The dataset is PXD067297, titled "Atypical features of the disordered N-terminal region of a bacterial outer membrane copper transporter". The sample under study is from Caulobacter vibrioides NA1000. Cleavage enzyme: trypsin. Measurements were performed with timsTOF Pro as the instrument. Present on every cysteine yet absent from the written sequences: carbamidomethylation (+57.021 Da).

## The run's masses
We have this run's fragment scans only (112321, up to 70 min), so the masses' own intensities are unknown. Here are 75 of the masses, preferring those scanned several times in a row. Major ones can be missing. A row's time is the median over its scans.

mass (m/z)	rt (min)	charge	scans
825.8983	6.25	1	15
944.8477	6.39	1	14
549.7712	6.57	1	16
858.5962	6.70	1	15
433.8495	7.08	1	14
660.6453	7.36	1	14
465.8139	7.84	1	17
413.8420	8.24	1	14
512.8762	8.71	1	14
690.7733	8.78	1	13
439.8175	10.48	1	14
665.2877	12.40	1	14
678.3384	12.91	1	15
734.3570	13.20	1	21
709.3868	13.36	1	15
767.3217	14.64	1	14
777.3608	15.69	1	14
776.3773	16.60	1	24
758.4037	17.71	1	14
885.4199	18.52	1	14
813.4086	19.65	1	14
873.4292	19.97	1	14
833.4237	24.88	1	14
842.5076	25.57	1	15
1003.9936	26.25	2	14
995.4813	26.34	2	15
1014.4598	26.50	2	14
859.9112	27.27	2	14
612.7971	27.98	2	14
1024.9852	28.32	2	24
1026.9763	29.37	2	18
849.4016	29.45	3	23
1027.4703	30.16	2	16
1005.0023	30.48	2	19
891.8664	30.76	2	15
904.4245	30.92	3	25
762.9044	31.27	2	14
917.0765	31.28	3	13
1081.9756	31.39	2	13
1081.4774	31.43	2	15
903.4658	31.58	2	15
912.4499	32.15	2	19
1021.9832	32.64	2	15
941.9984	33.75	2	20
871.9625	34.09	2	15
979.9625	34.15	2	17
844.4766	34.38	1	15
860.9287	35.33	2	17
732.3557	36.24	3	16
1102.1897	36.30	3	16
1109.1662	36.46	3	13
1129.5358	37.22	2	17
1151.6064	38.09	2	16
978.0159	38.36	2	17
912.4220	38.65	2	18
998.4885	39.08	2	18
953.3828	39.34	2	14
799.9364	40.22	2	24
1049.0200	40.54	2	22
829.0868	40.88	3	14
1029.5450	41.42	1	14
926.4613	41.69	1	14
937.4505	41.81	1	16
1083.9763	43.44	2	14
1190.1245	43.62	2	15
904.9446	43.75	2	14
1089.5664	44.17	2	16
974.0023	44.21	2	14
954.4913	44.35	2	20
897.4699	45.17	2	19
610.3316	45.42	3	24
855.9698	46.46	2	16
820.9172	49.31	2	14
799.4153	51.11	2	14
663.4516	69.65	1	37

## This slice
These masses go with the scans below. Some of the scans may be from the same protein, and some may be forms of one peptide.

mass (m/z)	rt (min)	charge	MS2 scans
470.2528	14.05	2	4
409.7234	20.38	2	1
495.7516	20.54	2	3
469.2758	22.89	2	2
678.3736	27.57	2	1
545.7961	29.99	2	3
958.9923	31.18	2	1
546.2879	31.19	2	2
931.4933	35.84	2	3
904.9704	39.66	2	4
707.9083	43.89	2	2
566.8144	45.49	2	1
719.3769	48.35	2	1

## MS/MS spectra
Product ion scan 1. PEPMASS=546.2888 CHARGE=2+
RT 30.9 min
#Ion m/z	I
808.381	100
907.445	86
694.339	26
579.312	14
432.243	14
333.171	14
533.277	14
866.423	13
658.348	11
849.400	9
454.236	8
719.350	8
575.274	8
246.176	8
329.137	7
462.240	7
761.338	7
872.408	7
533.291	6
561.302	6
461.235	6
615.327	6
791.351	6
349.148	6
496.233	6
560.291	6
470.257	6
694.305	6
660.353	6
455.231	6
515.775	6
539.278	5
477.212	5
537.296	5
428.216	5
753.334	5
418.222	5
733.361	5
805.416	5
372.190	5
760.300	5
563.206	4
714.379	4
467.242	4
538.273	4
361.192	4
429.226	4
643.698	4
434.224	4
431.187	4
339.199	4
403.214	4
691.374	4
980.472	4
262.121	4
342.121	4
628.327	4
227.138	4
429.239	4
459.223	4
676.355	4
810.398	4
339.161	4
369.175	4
Best hit: ALVNDFVGQ[+0.9840]K
Confidence in the match: 98%
Alternative assignments: none in contention
From: Methylglutaconyl-CoA hydratase (CCNA_02251, A0A0H3CA75)
Ions assigned: 333.171: y3; 339.161: y6-NH3++; 432.243: y4; 454.236: y8++; 496.233: b5-NH3; 579.312: y5; 694.339: y6; 791.351: y7-NH3; 808.381: y7; 907.445: y8

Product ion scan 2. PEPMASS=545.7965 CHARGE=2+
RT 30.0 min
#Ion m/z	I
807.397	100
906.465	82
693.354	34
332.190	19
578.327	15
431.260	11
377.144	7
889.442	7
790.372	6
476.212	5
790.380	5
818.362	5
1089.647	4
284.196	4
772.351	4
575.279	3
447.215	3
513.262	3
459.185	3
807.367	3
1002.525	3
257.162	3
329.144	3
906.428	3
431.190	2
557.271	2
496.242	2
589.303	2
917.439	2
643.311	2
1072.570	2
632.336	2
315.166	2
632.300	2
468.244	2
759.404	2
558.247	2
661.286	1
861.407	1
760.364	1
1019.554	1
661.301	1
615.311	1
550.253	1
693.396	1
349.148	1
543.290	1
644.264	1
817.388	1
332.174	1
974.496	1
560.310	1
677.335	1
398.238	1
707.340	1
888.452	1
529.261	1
Relative to scan 1, the neutral mass is about 0.98 Da lighter. Moved by the same mass: that scan's y3 to 332.190, y4 to 431.260, y5 to 578.327, y6 to 693.354, y7 to 807.397.
Best hit: ALVNDFVGQK
Confidence in the match: 99%
Alternative assignments: none in contention
From: Methylglutaconyl-CoA hydratase (CCNA_02251, A0A0H3CA75)
Ions assigned: 257.162: y2-H2O; 284.196: b3; 315.166: y3-NH3; 329.144: internal VND; 332.190: y3; 377.144: internal NDF; 398.238: b4; 431.260: y4; 476.212: internal VNDF; 496.242: b5-NH3; 513.262: b5; 578.327: y5; 643.311: b6-NH3; 693.354: y6; 759.404: b7; 790.372: y7-NH3; 807.397: y7; 888.452: y8-H2O; 889.442: y8-NH3; 906.465: y8; 1002.525: y9-NH3; 1019.554: y9

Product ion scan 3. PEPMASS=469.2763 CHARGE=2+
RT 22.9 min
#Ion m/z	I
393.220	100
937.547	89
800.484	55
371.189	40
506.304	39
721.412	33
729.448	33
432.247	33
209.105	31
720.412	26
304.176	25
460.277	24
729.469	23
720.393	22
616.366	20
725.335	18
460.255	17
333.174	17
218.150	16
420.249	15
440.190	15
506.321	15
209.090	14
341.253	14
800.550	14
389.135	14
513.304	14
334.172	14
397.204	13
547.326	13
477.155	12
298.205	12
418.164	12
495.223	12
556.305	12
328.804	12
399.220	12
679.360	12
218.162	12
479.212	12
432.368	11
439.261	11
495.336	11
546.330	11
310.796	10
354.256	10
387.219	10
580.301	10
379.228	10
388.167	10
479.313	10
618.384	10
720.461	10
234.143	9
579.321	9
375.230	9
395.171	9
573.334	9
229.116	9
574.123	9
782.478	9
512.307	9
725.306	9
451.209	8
Best hit: HALALVDAK
Confidence in the match: 99%
Alternative assignments: none in contention
From: Methylglutaconyl-CoA hydratase (CCNA_02251, A0A0H3CA75)
Ions assigned: 209.105: b2; 218.150: y2; 304.176: b3-H2O; 333.174: y3; 387.219: b8-H2O++; 393.220: b4; 399.220: internal ALVD; 432.247: y4; 460.277: precursor-H2O++; 506.304: b5; 616.366: y6; 720.412: b7; 729.448: y7; 782.478: y8-H2O; 800.484: y8; 937.547: precursor

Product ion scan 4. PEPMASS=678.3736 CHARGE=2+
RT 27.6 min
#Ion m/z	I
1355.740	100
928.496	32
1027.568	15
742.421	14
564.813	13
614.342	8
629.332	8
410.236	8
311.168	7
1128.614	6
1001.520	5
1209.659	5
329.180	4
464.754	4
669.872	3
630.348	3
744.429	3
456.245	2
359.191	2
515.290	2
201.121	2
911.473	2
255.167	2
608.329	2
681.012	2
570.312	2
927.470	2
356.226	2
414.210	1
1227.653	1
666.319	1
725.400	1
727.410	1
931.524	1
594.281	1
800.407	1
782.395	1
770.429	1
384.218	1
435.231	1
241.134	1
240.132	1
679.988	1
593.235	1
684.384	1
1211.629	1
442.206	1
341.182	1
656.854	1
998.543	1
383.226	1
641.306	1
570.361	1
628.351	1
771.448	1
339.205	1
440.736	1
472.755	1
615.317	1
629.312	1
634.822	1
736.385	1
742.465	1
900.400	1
Best hit: GAVTVWINRPDK
Confidence in the match: 99%
Alternative assignments: none in contention
From: Methylglutaconyl-CoA hydratase (CCNA_02251, A0A0H3CA75)
Ions assigned: 201.121: internal VT; 311.168: b4-H2O; 329.180: b4; 341.182: y3-H2O; 359.191: y3; 410.236: b5-H2O; 414.210: internal WIN; 456.245: y7-NH3++; 464.754: y7++; 515.290: y4; 564.813: y9++; 570.312: internal WINR; 614.342: y10++; 629.332: y5; 669.872: precursor-NH3++; 725.400: y6-NH3; 727.410: b7; 742.421: y6; 911.473: y7-NH3; 928.496: y7; 1027.568: y8; 1128.614: y9; 1209.659: b11; 1355.740: precursor

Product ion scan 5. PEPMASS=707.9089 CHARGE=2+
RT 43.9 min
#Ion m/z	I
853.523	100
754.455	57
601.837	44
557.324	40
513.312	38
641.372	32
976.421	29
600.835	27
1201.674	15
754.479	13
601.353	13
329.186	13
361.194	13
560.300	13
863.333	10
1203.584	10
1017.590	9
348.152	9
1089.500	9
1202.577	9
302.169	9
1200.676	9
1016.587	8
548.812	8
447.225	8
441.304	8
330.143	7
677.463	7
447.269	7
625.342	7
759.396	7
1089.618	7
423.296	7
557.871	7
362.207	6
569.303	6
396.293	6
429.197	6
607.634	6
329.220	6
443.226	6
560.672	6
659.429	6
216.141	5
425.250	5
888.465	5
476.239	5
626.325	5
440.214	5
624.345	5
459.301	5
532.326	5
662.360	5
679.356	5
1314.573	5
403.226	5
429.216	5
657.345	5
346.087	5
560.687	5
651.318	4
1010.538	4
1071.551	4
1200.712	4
Best hit: TISPYVIQALGPR
Confidence in the match: 99%
Alternative assignments: none in contention
From: Methylglutaconyl-CoA hydratase (CCNA_02251, A0A0H3CA75)
Ions assigned: 302.169: b3; 330.143: internal SPY-H2O; 348.152: internal SPY; 425.250: y4-NH3; 447.225: internal SPYV; 513.312: y5; 548.812: y10-NH3++; 557.324: y10++; 600.835: y11++; 624.345: y6-NH3; 641.372: y6; 754.455: y7; 853.523: y8; 1016.587: y9; 1017.590: y9 13C; 1200.676: y11

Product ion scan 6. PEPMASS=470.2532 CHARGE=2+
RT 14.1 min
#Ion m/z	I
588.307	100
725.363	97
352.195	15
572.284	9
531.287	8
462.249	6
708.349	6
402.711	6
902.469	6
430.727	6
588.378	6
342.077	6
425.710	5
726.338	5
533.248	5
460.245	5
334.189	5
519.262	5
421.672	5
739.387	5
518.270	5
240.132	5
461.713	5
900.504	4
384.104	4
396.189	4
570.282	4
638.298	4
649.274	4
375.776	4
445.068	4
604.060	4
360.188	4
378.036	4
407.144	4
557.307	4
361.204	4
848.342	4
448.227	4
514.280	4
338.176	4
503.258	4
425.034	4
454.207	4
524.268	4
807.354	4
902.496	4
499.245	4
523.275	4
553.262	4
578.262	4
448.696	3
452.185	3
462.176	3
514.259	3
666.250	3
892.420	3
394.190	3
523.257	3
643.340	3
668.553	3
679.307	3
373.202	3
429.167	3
Best hit: TLHGAEGVR
Confidence in the match: 98%
Alternative assignments: none in contention
From: Methylglutaconyl-CoA hydratase (CCNA_02251, A0A0H3CA75)
Ions assigned: 334.189: b3-H2O; 352.195: b3; 460.245: y4; 462.249: b5-H2O; 514.259: y5-NH3; 531.287: y5; 588.307: y6; 708.349: y7-NH3; 725.363: y7

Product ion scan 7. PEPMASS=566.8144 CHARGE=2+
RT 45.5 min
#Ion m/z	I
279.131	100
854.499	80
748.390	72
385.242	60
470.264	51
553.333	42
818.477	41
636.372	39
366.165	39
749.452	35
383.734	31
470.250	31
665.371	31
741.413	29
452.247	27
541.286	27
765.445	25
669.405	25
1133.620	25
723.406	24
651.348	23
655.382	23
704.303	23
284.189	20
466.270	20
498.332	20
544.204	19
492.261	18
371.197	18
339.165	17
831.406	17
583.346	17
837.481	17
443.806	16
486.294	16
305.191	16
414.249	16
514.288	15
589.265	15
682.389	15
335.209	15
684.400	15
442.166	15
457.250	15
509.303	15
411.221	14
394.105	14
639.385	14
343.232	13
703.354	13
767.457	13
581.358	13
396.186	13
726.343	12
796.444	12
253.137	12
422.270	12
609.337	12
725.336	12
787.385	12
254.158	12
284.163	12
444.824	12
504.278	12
Best hit: LGLTPATISPY
Confidence in the match: 65%
Alternative assignments: none in contention
From: Methylglutaconyl-CoA hydratase (CCNA_02251, A0A0H3CA75), if the peptide is right
Ions assigned: 279.131: y2; 366.165: y3; 385.242: b4; 553.333: b6; 636.372: b7-H2O; 748.390: y7; 749.452: b8-H2O; 767.457: b8; 854.499: b9

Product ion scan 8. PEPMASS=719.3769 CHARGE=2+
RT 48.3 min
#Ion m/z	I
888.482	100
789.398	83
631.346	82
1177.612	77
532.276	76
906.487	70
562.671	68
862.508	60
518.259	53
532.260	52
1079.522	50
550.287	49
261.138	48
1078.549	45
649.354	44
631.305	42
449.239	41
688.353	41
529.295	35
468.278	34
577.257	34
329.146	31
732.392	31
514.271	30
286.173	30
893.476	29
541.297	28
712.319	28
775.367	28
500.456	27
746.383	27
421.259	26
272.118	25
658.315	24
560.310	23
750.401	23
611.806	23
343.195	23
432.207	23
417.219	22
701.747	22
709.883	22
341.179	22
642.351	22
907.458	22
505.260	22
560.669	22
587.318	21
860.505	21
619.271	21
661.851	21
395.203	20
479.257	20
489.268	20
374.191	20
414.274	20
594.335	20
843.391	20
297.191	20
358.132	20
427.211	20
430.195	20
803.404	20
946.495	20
Best hit: TAIYTVTGVGDVLE
Confidence in the match: 99%
Alternative assignments: none in contention
From: ATP-dependent protease subunit HslV (hslV, Q9A239)
Ions assigned: 286.173: b3; 329.146: internal GVGD; 449.239: b4; 532.260: y5; 532.276: b5-H2O; 550.287: b5; 631.346: b6-H2O; 649.354: b6; 688.353: y7; 732.392: b7-H2O; 750.401: b7; 789.398: y8; 888.482: y9; 906.487: b9; 1078.549: b11; 1177.612: b12

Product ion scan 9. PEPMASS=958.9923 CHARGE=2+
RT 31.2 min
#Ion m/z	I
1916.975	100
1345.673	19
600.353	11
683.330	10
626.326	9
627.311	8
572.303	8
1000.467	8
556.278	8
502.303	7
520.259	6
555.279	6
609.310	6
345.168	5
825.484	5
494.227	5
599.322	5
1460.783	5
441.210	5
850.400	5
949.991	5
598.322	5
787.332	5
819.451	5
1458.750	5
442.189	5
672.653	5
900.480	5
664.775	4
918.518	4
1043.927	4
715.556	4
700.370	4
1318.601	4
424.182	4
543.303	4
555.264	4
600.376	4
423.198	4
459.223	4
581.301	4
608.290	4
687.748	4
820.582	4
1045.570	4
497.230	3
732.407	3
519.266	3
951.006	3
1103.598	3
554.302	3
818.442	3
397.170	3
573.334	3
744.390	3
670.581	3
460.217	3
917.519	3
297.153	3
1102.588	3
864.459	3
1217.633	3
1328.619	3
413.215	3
Best hit: NGSTVIAGDGQVSMGPTVVK
Confidence in the match: 90%
Alternative assignments: none in contention
From: ATP-dependent protease subunit HslV (hslV, Q9A239)
Ions assigned: 441.210: b5-H2O; 442.189: b5-NH3; 459.223: b5; 554.302: b6-H2O; 555.279: b6-NH3; 572.303: b6; 600.376: y6; 609.310: y12++; 626.326: b7-NH3; 683.330: b8-NH3; 700.370: b8; 818.442: y8; 864.459: y18-H2O++; 900.480: y9-NH3; 917.519: y9; 949.991: precursor-H2O++; 1000.467: b11; 1045.570: y10; 1102.588: y11; 1103.598: y11 13C; 1217.633: y12; 1345.673: y14; 1458.750: y15; 1916.975: precursor

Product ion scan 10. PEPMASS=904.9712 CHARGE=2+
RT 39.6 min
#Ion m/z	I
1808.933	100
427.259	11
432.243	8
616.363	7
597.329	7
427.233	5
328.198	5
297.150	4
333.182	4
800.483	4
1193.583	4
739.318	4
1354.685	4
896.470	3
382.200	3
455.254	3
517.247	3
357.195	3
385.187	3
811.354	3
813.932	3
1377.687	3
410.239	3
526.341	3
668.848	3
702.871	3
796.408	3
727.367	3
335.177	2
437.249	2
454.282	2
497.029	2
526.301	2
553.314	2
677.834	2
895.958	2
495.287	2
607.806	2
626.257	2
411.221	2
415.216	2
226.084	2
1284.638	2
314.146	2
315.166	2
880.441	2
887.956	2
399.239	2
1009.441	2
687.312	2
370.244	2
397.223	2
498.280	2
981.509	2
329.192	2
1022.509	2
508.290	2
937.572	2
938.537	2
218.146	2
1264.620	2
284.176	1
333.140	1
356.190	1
Against scan 3, this peptide measures about 871.39 Da heavier. Recurring here: that scan's y2, y3, y4, y6 and y8. Moved by the same mass: scan 3's b4 to 1264.620 (b14 here), b5 to 1377.687 (b15 here).
Best hit: GGAGLVAACDHALALVDAK
Confidence in the match: 99%
Alternative assignments: none in contention
From: Methylglutaconyl-CoA hydratase (CCNA_02251, A0A0H3CA75)
Ions assigned: 218.146: y2; 315.166: y3-H2O; 328.198: a5; 333.182: y3; 356.190: b5; 415.216: y4-NH3; 432.243: y4; 437.249: b6-H2O; 455.254: b6; 508.290: b7-H2O; 526.301: b7; 597.329: b8; 616.363: y6; 668.848: y13-H2O++; 677.834: y13++; 727.367: y14++; 796.408: b17++; 800.483: y8; 895.958: precursor-H2O++; 896.470: precursor-NH3++; 1009.441: b11; 1193.583: b13; 1264.620: b14; 1354.685: y13; 1377.687: b15; 1808.933: precursor

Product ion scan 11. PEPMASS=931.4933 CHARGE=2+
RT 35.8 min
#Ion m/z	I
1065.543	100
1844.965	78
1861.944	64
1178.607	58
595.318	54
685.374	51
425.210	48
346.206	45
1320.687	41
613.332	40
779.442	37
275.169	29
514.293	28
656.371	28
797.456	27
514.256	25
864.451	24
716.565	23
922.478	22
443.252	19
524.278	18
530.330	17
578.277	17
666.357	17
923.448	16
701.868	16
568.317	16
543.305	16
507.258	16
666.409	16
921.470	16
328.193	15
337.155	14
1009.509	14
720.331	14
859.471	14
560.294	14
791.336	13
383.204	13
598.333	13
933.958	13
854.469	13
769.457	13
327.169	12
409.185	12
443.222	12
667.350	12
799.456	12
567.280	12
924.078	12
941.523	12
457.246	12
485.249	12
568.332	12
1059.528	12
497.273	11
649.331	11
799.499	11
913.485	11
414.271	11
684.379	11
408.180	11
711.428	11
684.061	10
Best hit: SLGGGAVAAIGSGGNYALAAGK
Confidence in the match: 99%
Alternative assignments: none in contention
From: ATP-dependent protease subunit HslV (hslV, Q9A239)
Ions assigned: 275.169: y3; 346.206: y4; 425.210: b6-H2O; 443.222: b6; 524.278: b7-H2O; 530.330: y6; 595.318: b8-H2O; 613.332: b8; 656.371: a9; 666.357: b9-H2O; 684.379: b9; 701.868: y16-NH3++; 769.457: a10; 779.442: b10-H2O; 797.456: b10; 854.469: b11; 864.451: y9; 921.470: y10; 922.478: precursor-H2O++; 941.523: b12; 1065.543: y12; 1178.607: y13; 1320.687: y15

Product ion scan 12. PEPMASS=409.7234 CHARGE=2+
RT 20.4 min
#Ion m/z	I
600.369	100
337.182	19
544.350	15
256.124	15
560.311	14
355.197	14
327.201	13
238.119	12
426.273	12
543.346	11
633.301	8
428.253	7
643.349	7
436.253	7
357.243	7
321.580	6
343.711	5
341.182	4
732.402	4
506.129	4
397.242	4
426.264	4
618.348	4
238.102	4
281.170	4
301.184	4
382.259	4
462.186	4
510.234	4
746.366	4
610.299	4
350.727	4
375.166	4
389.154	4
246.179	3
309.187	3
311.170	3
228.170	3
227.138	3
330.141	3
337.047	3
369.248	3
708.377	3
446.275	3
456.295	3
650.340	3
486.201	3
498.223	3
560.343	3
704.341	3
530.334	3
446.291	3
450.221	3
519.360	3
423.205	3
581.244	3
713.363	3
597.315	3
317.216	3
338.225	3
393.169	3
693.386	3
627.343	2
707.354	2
Best hit: SMGPTVVK
Confidence in the match: 95%
Alternative assignments: none in contention
From: ATP-dependent protease subunit HslV (hslV, Q9A239)
Ions assigned: 228.170: y2-H2O; 246.179: y2; 355.197: internal GPTV; 397.242: internal PTVV; 446.291: y4; 543.346: y5; 600.369: y6

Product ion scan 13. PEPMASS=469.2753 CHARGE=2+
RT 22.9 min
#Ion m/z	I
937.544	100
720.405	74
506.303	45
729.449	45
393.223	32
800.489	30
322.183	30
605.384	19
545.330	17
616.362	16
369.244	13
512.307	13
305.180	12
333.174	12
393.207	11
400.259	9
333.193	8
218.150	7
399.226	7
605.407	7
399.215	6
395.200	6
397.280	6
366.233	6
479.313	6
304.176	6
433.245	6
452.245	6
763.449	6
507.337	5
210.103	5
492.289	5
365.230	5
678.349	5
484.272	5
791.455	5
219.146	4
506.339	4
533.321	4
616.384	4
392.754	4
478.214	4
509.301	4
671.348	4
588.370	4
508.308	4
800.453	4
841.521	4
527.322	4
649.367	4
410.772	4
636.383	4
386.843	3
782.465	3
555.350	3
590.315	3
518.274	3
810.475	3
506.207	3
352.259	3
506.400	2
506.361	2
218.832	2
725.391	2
Same precursor as scan 3 and at about the same time. The peaks in common include that scan's b4, b5, b7, y2, y3, y6, y7 and y8.
Best hit: HALALVDAK
Confidence in the match: 99%
Alternative assignments: none in contention
From: Methylglutaconyl-CoA hydratase (CCNA_02251, A0A0H3CA75)
Ions assigned: 218.150: y2; 304.176: b3-H2O; 322.183: b3; 333.174: y3; 365.230: y7++; 393.223: b4; 397.280: internal LALV; 399.226: internal ALVD; 506.303: b5; 527.322: y5-H2O; 545.330: y5; 605.384: b6; 616.362: y6; 720.405: b7; 729.449: y7; 763.449: a8; 782.465: y8-H2O; 791.455: b8; 800.489: y8; 937.544: precursor

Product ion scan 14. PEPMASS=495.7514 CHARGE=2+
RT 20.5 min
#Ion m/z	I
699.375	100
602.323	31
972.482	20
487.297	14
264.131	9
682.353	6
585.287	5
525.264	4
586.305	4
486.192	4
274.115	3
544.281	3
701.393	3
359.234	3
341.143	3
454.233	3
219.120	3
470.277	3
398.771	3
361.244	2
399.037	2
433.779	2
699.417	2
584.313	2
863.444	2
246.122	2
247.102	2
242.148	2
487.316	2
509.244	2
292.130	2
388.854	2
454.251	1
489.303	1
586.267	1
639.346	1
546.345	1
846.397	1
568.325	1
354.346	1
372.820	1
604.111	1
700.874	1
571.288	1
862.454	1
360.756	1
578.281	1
Best hit: QYPDQLAR
Confidence in the match: 99%
Alternative assignments: none in contention
From: ATP-dependent protease subunit HslV (hslV, Q9A239)
Ions assigned: 242.148: internal QL; 264.131: a2; 274.115: b2-H2O; 292.130: b2; 341.143: internal PDQ; 359.234: y3; 470.277: y4-NH3; 486.192: b4-H2O; 487.297: y4; 525.264: internal PDQLA; 584.313: y5-H2O; 602.323: y5; 682.353: y6-NH3; 699.375: y6; 862.454: y7

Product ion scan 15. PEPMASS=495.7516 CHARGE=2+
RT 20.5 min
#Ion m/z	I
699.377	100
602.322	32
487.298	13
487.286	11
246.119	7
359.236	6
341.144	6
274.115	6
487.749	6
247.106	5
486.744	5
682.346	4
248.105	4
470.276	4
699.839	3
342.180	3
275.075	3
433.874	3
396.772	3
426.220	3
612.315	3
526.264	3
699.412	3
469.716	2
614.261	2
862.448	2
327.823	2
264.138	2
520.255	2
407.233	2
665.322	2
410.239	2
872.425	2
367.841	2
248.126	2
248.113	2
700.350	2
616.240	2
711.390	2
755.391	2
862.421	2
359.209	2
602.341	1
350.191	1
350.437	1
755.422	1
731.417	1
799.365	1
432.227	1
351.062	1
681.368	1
Same precursor as scan 14 and at about the same time. Recurring here: that scan's y3, y4, y5, y6 and y7.
Best hit: QYPDQLAR
Confidence in the match: 99%
Alternative assignments: none in contention
From: ATP-dependent protease subunit HslV (hslV, Q9A239)
Ions assigned: 264.138: a2; 274.115: b2-H2O; 341.144: internal PDQ; 350.191: y6++; 359.236: y3; 470.276: y4-NH3; 486.744: precursor-H2O++; 487.298: y4; 602.322: y5; 614.261: b5-H2O; 681.368: y6-H2O; 682.346: y6-NH3; 699.377: y6; 799.365: b7-NH3; 862.448: y7

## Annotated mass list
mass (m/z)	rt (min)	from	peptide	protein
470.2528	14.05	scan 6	TLHGAEGVR	Methylglutaconyl-CoA hydratase (A0A0H3CA75)
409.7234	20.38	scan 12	SMGPTVVK	hslV
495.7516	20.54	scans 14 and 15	QYPDQLAR	hslV
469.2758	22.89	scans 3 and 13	HALALVDAK	Methylglutaconyl-CoA hydratase (A0A0H3CA75)
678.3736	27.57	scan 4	GAVTVWINRPDK	Methylglutaconyl-CoA hydratase (A0A0H3CA75)
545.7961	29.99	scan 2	ALVNDFVGQK	Methylglutaconyl-CoA hydratase (A0A0H3CA75)
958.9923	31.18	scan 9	NGSTVIAGDGQVSMGPTVVK	hslV
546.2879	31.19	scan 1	ALVNDFVGQ[+0.9840]K	Methylglutaconyl-CoA hydratase (A0A0H3CA75)
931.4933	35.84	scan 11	SLGGGAVAAIGSGGNYALAAGK	hslV
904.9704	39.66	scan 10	GGAGLVAACDHALALVDAK	Methylglutaconyl-CoA hydratase (A0A0H3CA75)
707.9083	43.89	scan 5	TISPYVIQALGPR	Methylglutaconyl-CoA hydratase (A0A0H3CA75)
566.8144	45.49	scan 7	LGLTPATISPY (uncertain)	Methylglutaconyl-CoA hydratase (A0A0H3CA75), if the peptide is right
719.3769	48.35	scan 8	TAIYTVTGVGDVLE	hslV

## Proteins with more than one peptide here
- Scans 1, 2, 3, 4, 5, 6, 10 and 13: 6 peptides of Methylglutaconyl-CoA hydratase (CCNA_02251, A0A0H3CA75). These scans cover residues 30-41, 59-67, 130-148, 162-174 and 231-240 of its 279 residues. Scan 7 may belong here too.
- Scans 8, 9, 11, 12, 14 and 15: 5 peptides of ATP-dependent protease subunit HslV (hslV, Q9A239). These scans cover residues 22-41, 79-86, 114-127 and 131-152 of its 188 residues.